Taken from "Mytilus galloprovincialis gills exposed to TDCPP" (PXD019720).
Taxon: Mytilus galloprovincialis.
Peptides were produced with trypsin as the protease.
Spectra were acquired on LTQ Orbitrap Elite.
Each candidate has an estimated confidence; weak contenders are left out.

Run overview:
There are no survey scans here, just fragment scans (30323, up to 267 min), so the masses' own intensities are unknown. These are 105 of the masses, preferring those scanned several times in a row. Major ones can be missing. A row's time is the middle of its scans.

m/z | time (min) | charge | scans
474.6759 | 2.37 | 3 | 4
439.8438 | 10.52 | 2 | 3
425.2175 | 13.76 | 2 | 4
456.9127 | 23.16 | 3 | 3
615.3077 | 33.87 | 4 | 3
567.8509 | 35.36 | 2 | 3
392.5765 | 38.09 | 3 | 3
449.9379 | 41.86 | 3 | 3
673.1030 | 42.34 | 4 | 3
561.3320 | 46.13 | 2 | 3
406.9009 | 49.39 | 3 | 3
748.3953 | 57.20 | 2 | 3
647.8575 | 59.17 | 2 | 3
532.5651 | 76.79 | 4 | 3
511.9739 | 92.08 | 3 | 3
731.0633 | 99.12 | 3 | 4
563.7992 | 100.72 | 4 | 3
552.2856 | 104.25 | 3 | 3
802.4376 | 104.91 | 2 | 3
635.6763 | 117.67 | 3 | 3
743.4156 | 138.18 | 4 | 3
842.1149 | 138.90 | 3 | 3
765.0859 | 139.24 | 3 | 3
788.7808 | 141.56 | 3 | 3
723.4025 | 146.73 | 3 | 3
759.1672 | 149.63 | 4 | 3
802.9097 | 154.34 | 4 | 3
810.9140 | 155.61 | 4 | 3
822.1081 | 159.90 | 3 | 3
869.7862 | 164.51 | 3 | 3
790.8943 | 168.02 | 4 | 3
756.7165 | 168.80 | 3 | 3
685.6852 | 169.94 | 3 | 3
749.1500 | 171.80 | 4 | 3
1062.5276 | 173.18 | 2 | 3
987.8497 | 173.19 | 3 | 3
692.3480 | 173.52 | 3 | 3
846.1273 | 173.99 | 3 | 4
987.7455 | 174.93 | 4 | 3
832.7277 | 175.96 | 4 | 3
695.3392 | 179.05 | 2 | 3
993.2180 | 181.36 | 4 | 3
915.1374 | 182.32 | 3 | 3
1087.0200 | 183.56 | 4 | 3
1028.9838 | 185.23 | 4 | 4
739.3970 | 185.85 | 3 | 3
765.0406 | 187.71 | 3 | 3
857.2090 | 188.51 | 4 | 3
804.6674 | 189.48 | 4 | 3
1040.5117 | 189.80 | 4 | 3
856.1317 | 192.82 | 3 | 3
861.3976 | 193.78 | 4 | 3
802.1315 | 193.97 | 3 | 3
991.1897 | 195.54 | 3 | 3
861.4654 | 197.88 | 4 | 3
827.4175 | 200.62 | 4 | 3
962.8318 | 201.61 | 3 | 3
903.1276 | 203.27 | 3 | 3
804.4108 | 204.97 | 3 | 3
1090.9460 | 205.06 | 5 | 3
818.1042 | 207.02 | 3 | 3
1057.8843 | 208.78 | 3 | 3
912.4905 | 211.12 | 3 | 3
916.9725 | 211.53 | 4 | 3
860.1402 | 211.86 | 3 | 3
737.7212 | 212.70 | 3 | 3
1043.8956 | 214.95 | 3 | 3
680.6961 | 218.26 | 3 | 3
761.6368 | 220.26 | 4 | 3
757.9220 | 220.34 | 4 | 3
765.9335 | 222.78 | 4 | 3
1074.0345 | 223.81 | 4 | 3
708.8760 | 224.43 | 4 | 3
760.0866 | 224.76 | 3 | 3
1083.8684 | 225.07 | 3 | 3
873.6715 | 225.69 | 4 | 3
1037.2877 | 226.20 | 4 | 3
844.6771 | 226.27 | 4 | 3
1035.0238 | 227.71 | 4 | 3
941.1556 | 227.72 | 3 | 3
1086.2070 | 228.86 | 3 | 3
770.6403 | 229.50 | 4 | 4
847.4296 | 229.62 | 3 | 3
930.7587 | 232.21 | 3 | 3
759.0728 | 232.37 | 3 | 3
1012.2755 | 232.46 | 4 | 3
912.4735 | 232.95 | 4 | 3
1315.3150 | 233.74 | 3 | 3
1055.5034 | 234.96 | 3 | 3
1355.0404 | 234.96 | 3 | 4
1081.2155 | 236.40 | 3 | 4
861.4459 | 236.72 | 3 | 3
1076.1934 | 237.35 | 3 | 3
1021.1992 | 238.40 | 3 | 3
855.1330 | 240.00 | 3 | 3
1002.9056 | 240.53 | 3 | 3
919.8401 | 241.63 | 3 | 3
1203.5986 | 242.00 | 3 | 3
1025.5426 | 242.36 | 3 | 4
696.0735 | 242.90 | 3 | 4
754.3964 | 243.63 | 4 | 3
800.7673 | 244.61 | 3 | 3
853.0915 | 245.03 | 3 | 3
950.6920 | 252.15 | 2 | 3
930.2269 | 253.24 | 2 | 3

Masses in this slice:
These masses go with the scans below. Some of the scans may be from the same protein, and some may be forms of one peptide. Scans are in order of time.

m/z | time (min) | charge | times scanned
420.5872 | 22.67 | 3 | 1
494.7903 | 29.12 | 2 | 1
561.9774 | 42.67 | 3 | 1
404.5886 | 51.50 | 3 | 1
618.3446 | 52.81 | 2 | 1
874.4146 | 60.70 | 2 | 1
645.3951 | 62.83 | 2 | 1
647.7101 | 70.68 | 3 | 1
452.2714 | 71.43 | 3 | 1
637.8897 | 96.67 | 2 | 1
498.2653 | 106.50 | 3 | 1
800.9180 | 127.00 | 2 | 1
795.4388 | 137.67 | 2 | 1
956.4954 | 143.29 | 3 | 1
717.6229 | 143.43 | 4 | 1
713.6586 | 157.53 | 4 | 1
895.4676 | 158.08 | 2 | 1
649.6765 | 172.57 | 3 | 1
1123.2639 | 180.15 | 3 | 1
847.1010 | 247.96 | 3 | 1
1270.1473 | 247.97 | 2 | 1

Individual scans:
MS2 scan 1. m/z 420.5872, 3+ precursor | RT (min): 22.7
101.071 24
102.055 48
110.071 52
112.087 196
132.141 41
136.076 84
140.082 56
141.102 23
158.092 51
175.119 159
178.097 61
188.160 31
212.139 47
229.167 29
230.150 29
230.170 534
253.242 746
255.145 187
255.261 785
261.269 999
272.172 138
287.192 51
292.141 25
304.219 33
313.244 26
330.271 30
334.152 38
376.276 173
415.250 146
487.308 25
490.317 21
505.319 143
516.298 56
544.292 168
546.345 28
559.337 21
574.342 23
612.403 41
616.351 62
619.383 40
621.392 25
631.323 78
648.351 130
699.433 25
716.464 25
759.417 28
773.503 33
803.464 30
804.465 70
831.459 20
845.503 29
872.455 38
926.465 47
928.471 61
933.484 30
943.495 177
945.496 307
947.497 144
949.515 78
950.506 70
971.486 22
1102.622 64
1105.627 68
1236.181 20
Peak assignments:
- 175.119: y1 +R
- 272.172: y2 +P
- 716.464: y4 +SK[TMT6plex]
- 845.503: y5 +E
- 287.192: b1 +[TMT6plex]-G
- 415.250: b2 +Q
- 544.292: b3 +E
- 631.323: b4 +S
- 158.092: y1-NH3
- 255.145: y2-NH3
- 612.403: y3-NH3
- 699.433: y4-NH3
- 516.298: a3
- 101.071: immonium Q
- 102.055: immonium E
- 112.087: immonium R-NH3
- 230.170: whole tag
Shortlist:
* [TMT6plex]-GQESK[TMT6plex]PR (0.99)

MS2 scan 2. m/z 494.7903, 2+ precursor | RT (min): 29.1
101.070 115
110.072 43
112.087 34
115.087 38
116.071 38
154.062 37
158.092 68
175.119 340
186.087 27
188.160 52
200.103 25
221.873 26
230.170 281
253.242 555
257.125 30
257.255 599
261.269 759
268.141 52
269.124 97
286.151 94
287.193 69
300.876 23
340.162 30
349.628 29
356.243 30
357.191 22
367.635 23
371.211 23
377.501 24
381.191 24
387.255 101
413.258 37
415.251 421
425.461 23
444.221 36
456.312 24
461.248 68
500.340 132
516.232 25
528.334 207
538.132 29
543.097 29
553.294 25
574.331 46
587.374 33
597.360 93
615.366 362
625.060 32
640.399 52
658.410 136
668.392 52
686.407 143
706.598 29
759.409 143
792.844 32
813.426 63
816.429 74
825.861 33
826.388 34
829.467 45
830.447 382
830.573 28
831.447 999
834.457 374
Peak assignments:
- 175.119: y1 +R
- 461.248: y4 +SAQ
- 574.331: y5 +I
- 287.193: b1 +[TMT6plex]-G
- 415.251: b2 +Q
- 528.334: b3 +I
- 615.366: b4 +S
- 686.407: b5 +A
- 158.092: y1-NH3
- 286.151: y2-NH3
- 357.191: y3-NH3
- 444.221: y4-NH3
- 597.360: b4-H2O
- 668.392: b5-H2O
- 387.255: a2
- 500.340: a3
- 587.374: a4
- 658.410: a5
- 101.070: immonium Q
- 112.087: immonium R-NH3
- 230.170: whole tag
Shortlist:
* [TMT6plex]-GQISAQR (0.98)

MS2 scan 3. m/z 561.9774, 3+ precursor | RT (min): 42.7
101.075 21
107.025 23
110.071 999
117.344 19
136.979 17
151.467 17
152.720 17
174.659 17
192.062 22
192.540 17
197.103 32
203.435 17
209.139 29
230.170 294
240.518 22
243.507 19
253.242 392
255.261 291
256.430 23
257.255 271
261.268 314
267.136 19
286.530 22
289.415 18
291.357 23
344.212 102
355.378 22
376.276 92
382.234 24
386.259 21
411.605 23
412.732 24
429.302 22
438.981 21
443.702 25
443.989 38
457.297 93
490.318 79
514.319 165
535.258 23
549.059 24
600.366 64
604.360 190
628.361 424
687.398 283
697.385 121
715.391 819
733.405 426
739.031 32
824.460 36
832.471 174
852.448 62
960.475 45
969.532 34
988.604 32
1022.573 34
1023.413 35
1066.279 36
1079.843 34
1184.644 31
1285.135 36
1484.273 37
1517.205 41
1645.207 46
Peak assignments:
- 376.276: y1 +K[TMT6plex]
- 490.318: y2 +N
- 604.360: y3 +N
- 733.405: y4 +E
- 832.471: y5 +V
- 969.532: y6 +H
- 344.212: b1 +[TMT6plex]-N
- 457.297: b2 +I
- 514.319: b3 +G
- 628.361: b4 +N
- 715.391: b5 +S
- 852.448: b6 +H
- 697.385: b5-H2O
- 429.302: a2
- 600.366: a4
- 687.398: a5
- 824.460: a6
- 110.071: immonium H
- 230.170: whole tag
Shortlist:
* [TMT6plex]-NIGNSHVENNK[TMT6plex] (0.99)

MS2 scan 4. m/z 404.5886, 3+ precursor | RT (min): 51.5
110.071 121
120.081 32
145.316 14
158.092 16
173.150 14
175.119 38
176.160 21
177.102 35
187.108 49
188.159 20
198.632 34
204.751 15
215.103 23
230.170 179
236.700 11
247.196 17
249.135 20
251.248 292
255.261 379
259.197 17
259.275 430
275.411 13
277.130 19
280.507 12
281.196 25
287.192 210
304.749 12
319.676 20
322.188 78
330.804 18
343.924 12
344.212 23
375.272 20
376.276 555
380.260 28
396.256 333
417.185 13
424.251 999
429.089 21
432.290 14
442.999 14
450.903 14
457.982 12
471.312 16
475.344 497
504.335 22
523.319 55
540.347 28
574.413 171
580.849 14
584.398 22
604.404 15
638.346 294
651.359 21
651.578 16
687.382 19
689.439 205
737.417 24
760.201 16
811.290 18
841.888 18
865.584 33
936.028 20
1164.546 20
Peak assignments:
- 376.276: y1 +K[TMT6plex]
- 475.344: y2 +V
- 574.413: y3 +V
- 689.439: y4 +D
- 287.192: b1 +[TMT6plex]-G
- 424.251: b2 +H
- 523.319: b3 +V
- 638.346: b4 +D
- 319.676: b4(2+)
- 737.417: b5 +V
- 259.197: a1
- 396.256: a2
- 187.108: internal-VD-CO
- 215.103: internal-VD
- 110.071: immonium H
- 230.170: whole tag
Shortlist:
* [TMT6plex]-GHVDVVK[TMT6plex] (0.99)

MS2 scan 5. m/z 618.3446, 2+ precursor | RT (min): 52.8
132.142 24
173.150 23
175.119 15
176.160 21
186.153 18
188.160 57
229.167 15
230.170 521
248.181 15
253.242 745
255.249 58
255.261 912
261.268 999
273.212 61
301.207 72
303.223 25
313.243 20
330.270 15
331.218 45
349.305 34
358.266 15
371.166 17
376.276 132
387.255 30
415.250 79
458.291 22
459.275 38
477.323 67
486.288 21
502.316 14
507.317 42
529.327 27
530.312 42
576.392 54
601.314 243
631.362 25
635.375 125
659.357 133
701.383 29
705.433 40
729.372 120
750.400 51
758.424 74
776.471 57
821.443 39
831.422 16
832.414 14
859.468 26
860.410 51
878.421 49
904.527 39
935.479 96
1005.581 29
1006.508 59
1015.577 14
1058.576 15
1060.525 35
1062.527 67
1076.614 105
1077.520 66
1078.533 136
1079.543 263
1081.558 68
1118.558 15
Peak assignments:
- 376.276: y1 +K[TMT6plex]
- 507.317: y2 +M
- 635.375: y3 +Q
- 750.400: y4 +D
- 821.443: y5 +A
- 935.479: y6 +N
- 301.207: b1 +[TMT6plex]-A
- 415.250: b2 +N
- 486.288: b3 +A
- 601.314: b4 +D
- 729.372: b5 +Q
- 860.410: b6 +M
- 358.266: y1-H2O
- 273.212: a1
- 387.255: a2
- 458.291: a3
- 832.414: a6
- 230.170: whole tag
Shortlist:
* [TMT6plex]-ANADQMK[TMT6plex] (0.99)
Probable second peptide in the scan: [TMT6plex]-TQAEVTK[TMT6plex]/2 at m/z 617.87, with b2 459.275, y2 477.323, b3 530.312, y3 576.392, b4 659.357, y4 705.433, b5 758.424, y5 776.471, b6 859.468, y6 904.527

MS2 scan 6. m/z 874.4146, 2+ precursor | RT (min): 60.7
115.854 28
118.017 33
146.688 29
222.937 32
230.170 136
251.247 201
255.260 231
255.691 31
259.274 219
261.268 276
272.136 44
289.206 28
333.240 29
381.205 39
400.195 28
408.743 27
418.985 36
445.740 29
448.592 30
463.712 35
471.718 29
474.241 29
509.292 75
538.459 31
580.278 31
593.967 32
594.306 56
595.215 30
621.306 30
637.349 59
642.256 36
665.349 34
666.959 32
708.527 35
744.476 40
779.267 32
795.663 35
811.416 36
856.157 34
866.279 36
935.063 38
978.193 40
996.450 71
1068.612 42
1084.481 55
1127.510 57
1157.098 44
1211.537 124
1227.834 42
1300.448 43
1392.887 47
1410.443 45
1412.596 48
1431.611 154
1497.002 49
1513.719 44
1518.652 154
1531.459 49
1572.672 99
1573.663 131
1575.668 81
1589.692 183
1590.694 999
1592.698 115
Peak assignments:
- 474.241: y5
- 621.306: y6 +F
- 996.450: y11
- 1211.537: y14 +GAS
- 1431.611: y16 +GY
- 594.306: b4
- 665.349: b5 +A
- 1127.510: b11
- 272.136: y2-NH3
- 400.195: y4-NH3
- 289.206: a1
- 509.292: a3
- 637.349: a5
- 230.170: whole tag
Shortlist:
* [TMT6plex]-SGYGASSGGSSFGGANR (0.90)

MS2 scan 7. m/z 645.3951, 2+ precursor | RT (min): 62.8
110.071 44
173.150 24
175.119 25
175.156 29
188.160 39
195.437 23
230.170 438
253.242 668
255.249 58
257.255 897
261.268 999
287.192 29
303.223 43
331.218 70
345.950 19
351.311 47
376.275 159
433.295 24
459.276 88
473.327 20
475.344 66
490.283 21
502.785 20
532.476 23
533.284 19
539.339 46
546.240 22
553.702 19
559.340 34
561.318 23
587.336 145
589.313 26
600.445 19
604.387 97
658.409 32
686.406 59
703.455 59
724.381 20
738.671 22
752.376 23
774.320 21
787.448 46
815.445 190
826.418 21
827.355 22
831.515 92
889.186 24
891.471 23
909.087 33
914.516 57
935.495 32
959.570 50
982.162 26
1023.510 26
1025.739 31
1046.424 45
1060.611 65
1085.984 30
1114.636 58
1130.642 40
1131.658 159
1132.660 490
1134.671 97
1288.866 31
Peak assignments:
- 376.275: y1 +K[TMT6plex]
- 475.344: y2 +V
- 604.387: y3 +E
- 703.455: y4 +V
- 831.515: y5 +Q
- 959.570: y6 +Q
- 331.218: b1 +[TMT6plex]-T
- 459.276: b2 +Q
- 587.336: b3 +Q
- 686.406: b4 +V
- 815.445: b5 +E
- 914.516: b6 +V
- 303.223: a1
- 559.340: a3
- 658.409: a4
- 787.448: a5
- 230.170: whole tag
Shortlist:
* [TMT6plex]-TQQVEVK[TMT6plex] (0.99)

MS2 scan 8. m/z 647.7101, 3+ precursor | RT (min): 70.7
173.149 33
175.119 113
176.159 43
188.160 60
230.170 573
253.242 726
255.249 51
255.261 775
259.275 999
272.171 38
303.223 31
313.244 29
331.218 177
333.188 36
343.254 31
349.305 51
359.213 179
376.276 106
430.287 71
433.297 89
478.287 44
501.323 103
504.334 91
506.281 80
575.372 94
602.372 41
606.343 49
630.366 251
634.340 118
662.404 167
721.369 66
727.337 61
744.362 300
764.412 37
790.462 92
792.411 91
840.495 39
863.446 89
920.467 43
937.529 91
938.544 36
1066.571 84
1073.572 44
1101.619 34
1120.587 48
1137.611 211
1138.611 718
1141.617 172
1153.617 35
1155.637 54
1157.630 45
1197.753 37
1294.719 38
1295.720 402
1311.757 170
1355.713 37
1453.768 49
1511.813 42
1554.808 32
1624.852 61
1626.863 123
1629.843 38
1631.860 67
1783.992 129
Peak assignments:
- 175.119: y1 +R
- 333.188: y3 +SA
- 744.362: y7
- 1101.619: y8 +K[TMT6plex]
- 1311.757: y10 +PI
- 331.218: b1 +[TMT6plex]-T
- 430.287: b2 +V
- 501.323: b3 +A
- 630.366: b4 +E
- 840.495: b6 +PI
- 1197.753: b7 +K[TMT6plex]
- 727.337: y7-NH3
- 1294.719: y10-NH3
- 303.223: a1
- 602.372: a4
- 230.170: whole tag
Shortlist:
* [TMT6plex]-TVAEPIK[TMT6plex]PGQESAR (0.99)

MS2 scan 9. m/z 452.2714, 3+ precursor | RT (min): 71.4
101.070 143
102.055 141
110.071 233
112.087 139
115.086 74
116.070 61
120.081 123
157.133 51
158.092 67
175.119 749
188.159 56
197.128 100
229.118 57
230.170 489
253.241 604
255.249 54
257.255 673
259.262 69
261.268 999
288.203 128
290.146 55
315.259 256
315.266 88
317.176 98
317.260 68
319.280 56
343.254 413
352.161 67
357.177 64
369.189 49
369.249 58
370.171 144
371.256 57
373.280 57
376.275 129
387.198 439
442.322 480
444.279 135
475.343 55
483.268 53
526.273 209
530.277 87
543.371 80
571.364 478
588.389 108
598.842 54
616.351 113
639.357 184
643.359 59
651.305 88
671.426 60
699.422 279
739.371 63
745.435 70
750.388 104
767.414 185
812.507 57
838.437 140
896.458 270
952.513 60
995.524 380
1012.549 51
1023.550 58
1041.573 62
Peak assignments:
- 175.119: y1 +R
- 290.146: y2 +D
- 387.198: y3 +P
- 1012.549: y8
- 343.254: b1 +[TMT6plex]-I
- 442.322: b2 +V
- 571.364: b3 +E
- 699.422: b4 +Q
- 812.507: b5 +I
- 158.092: y1-NH3
- 369.189: y3-H2O
- 370.171: y3-NH3
- 526.273: y4-NH3
- 639.357: y5-NH3
- 767.414: y6-NH3
- 896.458: y7-NH3
- 995.524: y8-NH3
- 315.259: a1
- 543.371: a3
- 671.426: a4
- 229.118: internal-VE
- 357.177: internal-VEQ
- 101.070: immonium Q
- 102.055: immonium E
- 112.087: immonium R-NH3
- 230.170: whole tag
Shortlist:
* [TMT6plex]-IVEQIRPDR (0.99)

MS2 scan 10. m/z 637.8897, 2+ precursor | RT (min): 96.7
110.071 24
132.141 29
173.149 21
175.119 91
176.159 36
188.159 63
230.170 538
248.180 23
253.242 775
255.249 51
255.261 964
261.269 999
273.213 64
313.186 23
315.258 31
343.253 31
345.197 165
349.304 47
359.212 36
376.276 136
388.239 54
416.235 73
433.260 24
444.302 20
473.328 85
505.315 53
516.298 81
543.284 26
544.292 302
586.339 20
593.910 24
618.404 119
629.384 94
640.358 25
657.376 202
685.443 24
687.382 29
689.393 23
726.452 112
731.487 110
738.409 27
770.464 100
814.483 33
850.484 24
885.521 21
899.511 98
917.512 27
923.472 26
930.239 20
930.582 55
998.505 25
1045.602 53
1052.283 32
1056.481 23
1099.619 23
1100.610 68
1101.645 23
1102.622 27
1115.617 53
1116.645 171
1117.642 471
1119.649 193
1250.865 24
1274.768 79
Peak assignments:
- 376.276: y1 +K[TMT6plex]
- 505.315: y2 +E
- 618.404: y3 +L
- 731.487: y4 +I
- 930.582: y6 +AQ
- 345.197: b1 +[TMT6plex]-D
- 416.235: b2 +A
- 544.292: b3 +Q
- 657.376: b4 +I
- 770.464: b5 +L
- 899.511: b6 +E
- 388.239: a2
- 516.298: a3
- 629.384: a4
- 1274.768: p
- 313.186: internal-AQI
- 230.170: whole tag
Shortlist:
* [TMT6plex]-DAQILEK[TMT6plex] (0.99)

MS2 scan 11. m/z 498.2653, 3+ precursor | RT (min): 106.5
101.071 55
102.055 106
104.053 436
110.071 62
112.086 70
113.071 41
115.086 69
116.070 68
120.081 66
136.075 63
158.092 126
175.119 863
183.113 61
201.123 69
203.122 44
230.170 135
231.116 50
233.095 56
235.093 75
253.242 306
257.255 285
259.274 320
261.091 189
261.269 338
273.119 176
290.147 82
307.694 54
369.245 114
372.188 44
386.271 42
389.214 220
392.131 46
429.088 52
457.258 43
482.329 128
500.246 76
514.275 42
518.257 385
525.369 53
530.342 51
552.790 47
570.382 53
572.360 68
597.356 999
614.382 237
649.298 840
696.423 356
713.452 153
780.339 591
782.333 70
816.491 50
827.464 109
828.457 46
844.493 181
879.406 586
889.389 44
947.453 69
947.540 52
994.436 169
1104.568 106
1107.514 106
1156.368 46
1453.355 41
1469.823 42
Peak assignments:
- 175.119: y1 +R
- 290.147: y2 +D
- 389.214: y3 +V
- 518.257: y4 +E
- 649.298: y5 +M
- 780.339: y6 +M
- 879.406: y7 +V
- 994.436: y8 +D
- 1107.514: y9 +L
- 386.271: b1 +[TMT6plex]-R
- 614.382: b3 +LD
- 307.694: b3(2+)
- 713.452: b4 +V
- 844.493: b5 +M
- 1104.568: b7 +ME
- 552.790: b7(2+)
- 158.092: y1-NH3
- 273.119: y2-NH3
- 372.188: y3-NH3
- 500.246: y4-H2O
- 482.329: b2-NH3
- 597.356: b3-NH3
- 696.423: b4-NH3
- 827.464: b5-NH3
- 816.491: a5
- 203.122: internal-VM-CO
- 231.116: internal-VM
- 233.095: internal-ME-CO
- 261.091: internal-ME
- 392.131: internal-MME
- 102.055: immonium E
- 104.053: immonium M
- 112.086: immonium R-NH3
- 230.170: whole tag
Shortlist:
* [TMT6plex]-RLDVMMEVDR (0.99)

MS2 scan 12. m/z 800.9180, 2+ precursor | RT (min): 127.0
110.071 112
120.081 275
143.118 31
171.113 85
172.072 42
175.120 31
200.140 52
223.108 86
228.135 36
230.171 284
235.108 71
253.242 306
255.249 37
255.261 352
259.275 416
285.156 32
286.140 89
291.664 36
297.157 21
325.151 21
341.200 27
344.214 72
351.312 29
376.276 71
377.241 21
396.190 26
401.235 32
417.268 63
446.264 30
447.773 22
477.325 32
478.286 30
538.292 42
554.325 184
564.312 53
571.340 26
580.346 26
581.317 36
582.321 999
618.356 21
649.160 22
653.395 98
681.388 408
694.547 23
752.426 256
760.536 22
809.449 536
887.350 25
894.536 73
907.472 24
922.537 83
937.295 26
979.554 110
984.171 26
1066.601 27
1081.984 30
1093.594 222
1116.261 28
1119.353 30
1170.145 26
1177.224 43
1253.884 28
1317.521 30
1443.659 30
Peak assignments:
- 223.108: y2 +FG
- 344.214: b1 +[TMT6plex]-N
- 582.321: b3 +TH
- 681.388: b4 +V
- 752.426: b5 +A
- 809.449: b6 +G
- 922.537: b7 +I
- 979.554: b8 +G
- 1093.594: b9 +N
- 564.312: b3-H2O
- 538.292: b9-H2O(2+)
- 417.268: a2
- 554.325: a3
- 653.395: a4
- 894.536: a7
- 143.118: internal-VA-CO
- 171.113: internal-VA
- 172.072: internal-GN
- 200.140: internal-NI-CO
- 228.135: internal-NI
- 285.156: internal-IGN
- 286.140: internal-IGD
- 110.071: immonium H
- 120.081: immonium F
- 230.171: whole tag
Shortlist:
* [TMT6plex]-NTHVAGIGNIGDFG (0.99)

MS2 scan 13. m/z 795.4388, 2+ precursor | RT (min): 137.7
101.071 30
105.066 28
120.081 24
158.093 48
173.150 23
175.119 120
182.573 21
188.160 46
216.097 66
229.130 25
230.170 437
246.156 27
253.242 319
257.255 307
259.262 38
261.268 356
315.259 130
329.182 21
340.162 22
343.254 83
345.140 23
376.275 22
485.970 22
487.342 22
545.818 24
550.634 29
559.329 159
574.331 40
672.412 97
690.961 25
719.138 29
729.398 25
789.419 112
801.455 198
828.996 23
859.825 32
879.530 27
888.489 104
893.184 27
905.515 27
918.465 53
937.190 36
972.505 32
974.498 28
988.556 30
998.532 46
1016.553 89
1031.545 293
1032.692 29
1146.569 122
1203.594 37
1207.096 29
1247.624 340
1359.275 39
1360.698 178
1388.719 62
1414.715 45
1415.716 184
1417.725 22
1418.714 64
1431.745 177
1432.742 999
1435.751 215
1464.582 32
Peak assignments:
- 175.119: y1 +R
- 246.156: y2 +A
- 574.331: y5 +LSQ
- 789.419: y7 +SQ
- 918.465: y8 +E
- 1031.545: y9 +L
- 1146.569: y10 +D
- 1247.624: y11 +T
- 343.254: b1 +[TMT6plex]-I
- 559.329: b3 +TD
- 672.412: b4 +L
- 801.455: b5 +E
- 888.489: b6 +S
- 1016.553: b7 +Q
- 158.093: y1-NH3
- 229.130: y2-NH3
- 998.532: b7-H2O
- 315.259: a1
- 988.556: a7
- 329.182: internal-SQL
- 345.140: internal-ESQ
- 101.071: immonium Q
- 230.170: whole tag
Shortlist:
* [TMT6plex]-ITDLESQLSQAR (0.99)

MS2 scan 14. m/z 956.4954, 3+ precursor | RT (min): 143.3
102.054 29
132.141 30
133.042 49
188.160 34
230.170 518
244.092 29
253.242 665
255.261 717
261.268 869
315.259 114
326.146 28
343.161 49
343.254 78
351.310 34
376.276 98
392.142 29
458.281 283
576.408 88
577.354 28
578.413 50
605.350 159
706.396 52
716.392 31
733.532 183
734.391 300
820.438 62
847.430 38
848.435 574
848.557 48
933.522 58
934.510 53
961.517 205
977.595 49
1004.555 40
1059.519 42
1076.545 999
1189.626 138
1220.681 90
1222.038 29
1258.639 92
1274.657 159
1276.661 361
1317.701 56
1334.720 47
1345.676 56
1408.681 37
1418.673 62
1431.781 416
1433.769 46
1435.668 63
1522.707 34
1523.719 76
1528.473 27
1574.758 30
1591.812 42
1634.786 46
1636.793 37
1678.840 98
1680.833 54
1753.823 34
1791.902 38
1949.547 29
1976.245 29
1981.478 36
Peak assignments:
- 376.276: y1 +K[TMT6plex]
- 733.532: y2 +K[TMT6plex]
- 848.557: y3 +D
- 977.595: y4 +E
- 1220.681: y6 +NE
- 1334.720: y7 +N
- 1431.781: y8 +P
- 716.392: y8(2+)
- 1591.812: y9 +C[Carbamidomethyl]
- 1678.840: y10 +S
- 343.254: b1 +[TMT6plex]-I
- 458.281: b2 +D
- 605.350: b3 +F
- 734.391: b4 +E
- 848.435: b5 +N
- 961.517: b6 +I
- 1076.545: b7 +D
- 1189.626: b8 +I
- 1276.661: b9 +S
- 1317.701: y7-NH3
- 1059.519: b7-NH3
- 1258.639: b9-H2O
- 1418.673: b10-H2O
- 315.259: a1
- 577.354: a3
- 706.396: a4
- 820.438: a5
- 933.522: a6
- 244.092: internal-EN
- 326.146: internal-PNN
- 343.161: internal-NID
- 392.142: internal-DFE
- 102.054: immonium E
- 133.042: immonium C(cam)
- 230.170: whole tag
Shortlist:
* [TMT6plex]-IDFENIDISC[Carbamidomethyl]PNNEEDK[TMT6plex]K[TMT6plex] (0.99)

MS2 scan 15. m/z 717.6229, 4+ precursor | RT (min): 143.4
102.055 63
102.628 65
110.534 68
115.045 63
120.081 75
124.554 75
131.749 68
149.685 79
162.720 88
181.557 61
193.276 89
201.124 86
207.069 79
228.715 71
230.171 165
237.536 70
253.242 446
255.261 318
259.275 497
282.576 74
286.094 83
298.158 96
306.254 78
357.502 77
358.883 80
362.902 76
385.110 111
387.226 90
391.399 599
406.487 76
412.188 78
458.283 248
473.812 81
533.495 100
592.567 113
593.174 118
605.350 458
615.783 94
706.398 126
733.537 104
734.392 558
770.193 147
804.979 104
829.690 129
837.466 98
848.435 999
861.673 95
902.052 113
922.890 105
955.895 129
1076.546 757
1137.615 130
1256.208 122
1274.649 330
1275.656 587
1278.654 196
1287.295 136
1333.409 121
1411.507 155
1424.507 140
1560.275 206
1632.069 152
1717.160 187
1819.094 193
Same neutral mass as scan 14, at another charge and at about the same time. Recurring here: scan 14's b2, b3, b4, b5, b7 and y2.
Peak assignments:
- 733.537: y2 +K[TMT6plex]K[TMT6plex]
- 458.283: b2 +[TMT6plex]-ID
- 605.350: b3 +F
- 734.392: b4 +E
- 848.435: b5 +N
- 1076.546: b7 +ID
- 706.398: a4
- 102.055: immonium E
- 120.081: immonium F
- 230.171: whole tag
Shortlist:
* [TMT6plex]-IDFENIDISC[Carbamidomethyl]PNNEEDK[TMT6plex]K[TMT6plex] (0.90)

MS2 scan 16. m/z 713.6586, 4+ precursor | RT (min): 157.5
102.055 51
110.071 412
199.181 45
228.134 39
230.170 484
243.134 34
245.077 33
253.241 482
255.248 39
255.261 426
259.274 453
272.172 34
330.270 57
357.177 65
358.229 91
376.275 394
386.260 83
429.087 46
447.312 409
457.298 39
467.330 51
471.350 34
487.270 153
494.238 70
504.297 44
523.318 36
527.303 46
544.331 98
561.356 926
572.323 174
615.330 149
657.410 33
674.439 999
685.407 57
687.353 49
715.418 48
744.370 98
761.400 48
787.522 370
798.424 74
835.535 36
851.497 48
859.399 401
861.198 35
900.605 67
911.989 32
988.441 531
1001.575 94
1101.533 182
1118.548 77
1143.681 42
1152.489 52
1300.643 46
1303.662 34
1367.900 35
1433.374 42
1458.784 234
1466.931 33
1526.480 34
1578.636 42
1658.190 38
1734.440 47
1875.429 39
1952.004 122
Peak assignments:
- 376.275: y1 +K[TMT6plex]
- 447.312: y2 +A
- 561.356: y3 +N
- 674.439: y4 +L
- 787.522: y5 +I
- 900.605: y6 +L
- 358.229: b1 +[TMT6plex]-Q
- 487.270: b2 +E
- 615.330: b3 +Q
- 744.370: b4 +E
- 859.399: b5 +D
- 988.441: b6 +E
- 1101.533: b7 +I
- 1458.784: b8 +K[TMT6plex]
- 798.424: b9(2+) +H
- 911.989: b11(2+) +LN
- 1952.004: b12 +E
- 544.331: y3-NH3
- 657.410: y4-NH3
- 228.134: internal-LN
- 243.134: internal-EI
- 245.077: internal-ED
- 357.177: internal-LNE
- 471.350: internal-IK[TMT6plex]
- 494.238: internal-HLNE
- 715.418: internal-DEIK[TMT6plex]
- 102.055: immonium E
- 110.071: immonium H
- 230.170: whole tag
Shortlist:
* [TMT6plex]-QEQEDEIK[TMT6plex]HLNELILNAK[TMT6plex] (0.99)

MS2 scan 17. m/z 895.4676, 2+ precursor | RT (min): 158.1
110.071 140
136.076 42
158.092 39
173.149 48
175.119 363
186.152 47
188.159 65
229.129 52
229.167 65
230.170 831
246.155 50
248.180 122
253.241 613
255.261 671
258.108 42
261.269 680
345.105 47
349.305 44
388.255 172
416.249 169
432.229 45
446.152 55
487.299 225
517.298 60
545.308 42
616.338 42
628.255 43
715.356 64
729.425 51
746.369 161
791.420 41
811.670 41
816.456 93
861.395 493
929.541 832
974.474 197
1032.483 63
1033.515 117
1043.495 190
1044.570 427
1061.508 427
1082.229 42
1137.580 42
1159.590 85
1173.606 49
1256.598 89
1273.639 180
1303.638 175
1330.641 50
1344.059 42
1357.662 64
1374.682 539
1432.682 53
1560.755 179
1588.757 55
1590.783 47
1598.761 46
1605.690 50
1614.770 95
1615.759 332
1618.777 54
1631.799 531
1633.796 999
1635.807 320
Peak assignments:
- 175.119: y1 +R
- 246.155: y2 +A
- 487.299: y4 +QL
- 616.338: y5 +E
- 729.425: y6 +I
- 816.456: y7 +S
- 929.541: y8 +L
- 1044.570: y9 +D
- 1159.590: y10 +D
- 1273.639: y11 +N
- 1374.682: y12 +T
- 416.249: b1 +[TMT6plex]-W
- 517.298: b2 +T
- 746.369: b4 +ND
- 861.395: b5 +D
- 974.474: b6 +L
- 1061.508: b7 +S
- 1303.638: b9 +IE
- 158.092: y1-NH3
- 229.129: y2-NH3
- 1256.598: y11-NH3
- 1357.662: y12-NH3
- 1043.495: b7-H2O
- 388.255: a1
- 1033.515: a7
- 258.108: internal-EQ
- 345.105: internal-NDD
- 446.152: internal-TNDD
- 230.170: whole tag
Shortlist:
* [TMT6plex]-WTNDDLSIEQLAR (0.99)

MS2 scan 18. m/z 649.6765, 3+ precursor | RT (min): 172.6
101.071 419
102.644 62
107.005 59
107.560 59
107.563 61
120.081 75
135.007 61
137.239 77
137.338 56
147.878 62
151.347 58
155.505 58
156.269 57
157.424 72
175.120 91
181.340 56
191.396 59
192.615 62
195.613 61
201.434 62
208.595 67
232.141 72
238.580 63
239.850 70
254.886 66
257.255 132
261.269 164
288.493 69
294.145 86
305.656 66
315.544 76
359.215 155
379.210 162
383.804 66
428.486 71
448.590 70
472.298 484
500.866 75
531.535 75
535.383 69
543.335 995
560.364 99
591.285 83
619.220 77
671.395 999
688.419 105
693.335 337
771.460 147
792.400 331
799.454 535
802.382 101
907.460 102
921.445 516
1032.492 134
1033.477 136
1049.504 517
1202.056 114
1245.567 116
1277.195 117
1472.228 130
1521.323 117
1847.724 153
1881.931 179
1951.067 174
Peak assignments:
- 175.120: y1 +R
- 232.141: y2 +G
- 379.210: y3 +F
- 693.335: y6 +ANE
- 792.400: y7 +V
- 921.445: y8 +E
- 1049.504: y9 +Q
- 359.215: b1 +[TMT6plex]-E
- 472.298: b2 +L
- 543.335: b3 +A
- 671.395: b4 +Q
- 799.454: b5 +Q
- 771.460: a5
- 101.071: immonium Q
- 120.081: immonium F
Shortlist:
* [TMT6plex]-ELAQQVQEVANEFGR (0.99)

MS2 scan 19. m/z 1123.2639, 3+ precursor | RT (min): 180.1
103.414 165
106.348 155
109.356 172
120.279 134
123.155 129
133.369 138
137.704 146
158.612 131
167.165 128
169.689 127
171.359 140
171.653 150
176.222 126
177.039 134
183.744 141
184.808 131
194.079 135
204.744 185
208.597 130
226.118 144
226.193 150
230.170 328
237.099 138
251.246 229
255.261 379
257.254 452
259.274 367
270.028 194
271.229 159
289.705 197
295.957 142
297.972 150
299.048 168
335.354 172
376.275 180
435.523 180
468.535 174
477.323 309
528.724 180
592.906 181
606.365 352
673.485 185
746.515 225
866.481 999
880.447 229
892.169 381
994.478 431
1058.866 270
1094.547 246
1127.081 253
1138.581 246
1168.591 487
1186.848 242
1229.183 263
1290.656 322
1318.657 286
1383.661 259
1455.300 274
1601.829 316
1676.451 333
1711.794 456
Peak assignments:
- 376.275: y1 +K[TMT6plex]
- 477.323: y2 +T
- 606.365: y3 +E
- 866.481: y5 +PY
- 994.478: b7
- 1318.657: b10 +VPQ
- 1290.656: a10
- 230.170: whole tag
Shortlist:
* [TMT6plex]-AYGSRDDVPQIAVIITDGVSTNPYETK[TMT6plex] (0.90)

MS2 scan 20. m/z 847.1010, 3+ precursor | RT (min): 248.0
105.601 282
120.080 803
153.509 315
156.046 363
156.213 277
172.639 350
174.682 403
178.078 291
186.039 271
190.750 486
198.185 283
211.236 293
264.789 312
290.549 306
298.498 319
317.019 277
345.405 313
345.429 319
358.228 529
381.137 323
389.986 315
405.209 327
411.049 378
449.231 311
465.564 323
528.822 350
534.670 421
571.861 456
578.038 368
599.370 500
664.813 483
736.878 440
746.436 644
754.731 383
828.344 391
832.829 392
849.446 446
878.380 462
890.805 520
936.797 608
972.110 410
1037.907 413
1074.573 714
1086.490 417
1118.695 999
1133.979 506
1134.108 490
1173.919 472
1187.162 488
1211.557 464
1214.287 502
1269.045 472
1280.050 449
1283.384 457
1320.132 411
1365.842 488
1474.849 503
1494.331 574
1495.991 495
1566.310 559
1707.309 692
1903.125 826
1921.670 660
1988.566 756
Peak assignments:
- 405.209: y3 +ETR
- 878.380: y8
- 358.228: b1 +[TMT6plex]-Q
- 599.370: b3 +IQ
- 746.436: b4 +F
- 1074.573: b7 +VND
- 120.080: immonium F
Shortlist:
* [TMT6plex]-QIQFVNDIVDFLDVGSDETR (0.90)

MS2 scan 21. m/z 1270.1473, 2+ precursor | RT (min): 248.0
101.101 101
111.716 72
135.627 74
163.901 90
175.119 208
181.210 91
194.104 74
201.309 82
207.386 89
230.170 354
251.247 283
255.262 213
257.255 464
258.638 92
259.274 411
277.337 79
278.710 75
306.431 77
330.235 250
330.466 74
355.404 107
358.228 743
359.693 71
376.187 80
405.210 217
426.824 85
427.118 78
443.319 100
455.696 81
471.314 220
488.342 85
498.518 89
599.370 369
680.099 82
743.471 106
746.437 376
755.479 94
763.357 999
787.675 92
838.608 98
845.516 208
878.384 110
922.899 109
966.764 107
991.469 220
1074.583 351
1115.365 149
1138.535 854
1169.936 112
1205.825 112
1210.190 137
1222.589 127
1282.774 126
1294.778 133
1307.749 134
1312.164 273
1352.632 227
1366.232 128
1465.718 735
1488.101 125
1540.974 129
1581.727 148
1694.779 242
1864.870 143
The same neutral mass as scan 20, at another charge and at about the same time. Recurring here: that scan's b1, b3, b4, b7, y3 and y8.
Peak assignments:
- 175.119: y1 +R
- 405.210: y3 +ET
- 763.357: y7
- 878.384: y8 +D
- 991.469: y9 +L
- 1138.535: y10 +F
- 1352.632: y12 +VD
- 1465.718: y13 +I
- 1694.779: y15 +ND
- 358.228: b1 +[TMT6plex]-Q
- 471.314: b2 +I
- 599.370: b3 +Q
- 746.437: b4 +F
- 845.516: b5 +V
- 1074.583: b7 +ND
- 330.235: a1
- 443.319: a2
- 376.187: internal-DFL
- 230.170: whole tag
Shortlist:
* [TMT6plex]-QIQFVNDIVDFLDVGSDETR (0.99)

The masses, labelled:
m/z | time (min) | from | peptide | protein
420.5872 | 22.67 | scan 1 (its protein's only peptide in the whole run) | [TMT6plex]-GQESK[TMT6plex]PR | Uncharacterized protein (A0A8B6CAM7) (rests on one peptide)
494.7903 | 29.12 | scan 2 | [TMT6plex]-GQISAQR | Outer dense fiber protein 2 (A0A8B6FSY5)
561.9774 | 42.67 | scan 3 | [TMT6plex]-NIGNSHVENNK[TMT6plex] | Uncharacterized protein (A0A8B6F1R7)
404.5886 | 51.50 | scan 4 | [TMT6plex]-GHVDVVK[TMT6plex] | Non-specific serine/threonine protein kinase (A0A8B6H6H1)
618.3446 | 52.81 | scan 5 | [TMT6plex]-ANADQMK[TMT6plex] | Cilia- and flagella-associated protein 45 (A0A8B6EZW6)
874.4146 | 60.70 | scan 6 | [TMT6plex]-SGYGASSGGSSFGGANR | RNA helicase (A0A8B6EXN2)
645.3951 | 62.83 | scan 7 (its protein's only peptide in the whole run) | [TMT6plex]-TQQVEVK[TMT6plex] | Translation initiation factor 4E (A0A8B6BYL3) (rests on one peptide)
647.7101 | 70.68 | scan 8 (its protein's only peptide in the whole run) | [TMT6plex]-TVAEPIK[TMT6plex]PGQESAR | NCK-associated protein 1 (A0A8B6H369) (rests on one peptide)
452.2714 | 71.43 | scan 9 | [TMT6plex]-IVEQIRPDR | RNA helicase (A0A8B6EXN2)
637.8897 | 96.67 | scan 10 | [TMT6plex]-DAQILEK[TMT6plex] | Cilia- and flagella-associated protein 45 (A0A8B6EZW6)
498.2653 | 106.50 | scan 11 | [TMT6plex]-RLDVMMEVDR | Cilia- and flagella-associated protein 45 (A0A8B6EZW6)
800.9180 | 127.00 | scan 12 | [TMT6plex]-NTHVAGIGNIGDFG | Uncharacterized protein (A0A8B6F1R7)
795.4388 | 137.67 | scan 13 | [TMT6plex]-ITDLESQLSQAR | Outer dense fiber protein 2 (A0A8B6FSY5)
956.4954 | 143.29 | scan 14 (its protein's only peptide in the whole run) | [TMT6plex]-IDFENIDISC[Carbamidomethyl]PNNEEDK[TMT6plex]K[TMT6plex] | SH3 domain-binding glutamic acid-rich protein (A0A8B6E8T3) (rests on one peptide)
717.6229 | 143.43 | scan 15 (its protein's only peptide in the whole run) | [TMT6plex]-IDFENIDISC[Carbamidomethyl]PNNEEDK[TMT6plex]K[TMT6plex] | SH3 domain-binding glutamic acid-rich protein (A0A8B6E8T3) (rests on one peptide)
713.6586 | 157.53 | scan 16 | [TMT6plex]-QEQEDEIK[TMT6plex]HLNELILNAK[TMT6plex] | Cilia- and flagella-associated protein 45 (A0A8B6EZW6)
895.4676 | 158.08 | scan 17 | [TMT6plex]-WTNDDLSIEQLAR | Cilia- and flagella-associated protein 45 (A0A8B6EZW6)
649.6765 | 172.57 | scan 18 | [TMT6plex]-ELAQQVQEVANEFGR | RNA helicase (A0A8B6EXN2)
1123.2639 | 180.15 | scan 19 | [TMT6plex]-AYGSRDDVPQIAVIITDGVSTNPYETK[TMT6plex] | VWFA domain-containing protein (A0A8B6CB10)
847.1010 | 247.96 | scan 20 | [TMT6plex]-QIQFVNDIVDFLDVGSDETR | VWFA domain-containing protein (A0A8B6CB10)
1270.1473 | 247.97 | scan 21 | [TMT6plex]-QIQFVNDIVDFLDVGSDETR | VWFA domain-containing protein (A0A8B6CB10)

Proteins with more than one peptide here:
- Scans 2 and 13: 2 peptides of Outer dense fiber protein 2 (MGAL_10B014479, A0A8B6FSY5). These scans cover residues 334-340 and 772-783 of its 849 residues.
- Scans 3 and 12: 2 peptides of Uncharacterized protein (MGAL_10B012054, A0A8B6F1R7). These scans cover residues 78-91 and 337-347 of its 426 residues.
- Scans 5, 10, 11, 16 and 17: 5 peptides of Cilia- and flagella-associated protein 45 (MGAL_10B036346, A0A8B6EZW6). These scans cover residues 58-70, 195-212, 218-224, 237-246 and 328-334 of its 560 residues.
- Scans 6, 9 and 18: 3 peptides of RNA helicase (MGAL_10B000957, A0A8B6EXN2). These scans cover residues 224-238, 311-319 and 583-599 of its 731 residues.
- Scans 19, 20 and 21: 2 peptides of VWFA domain-containing protein (MGAL_10B052808, A0A8B6CB10). These scans cover residues 56-75 and 356-382 of its 443 residues.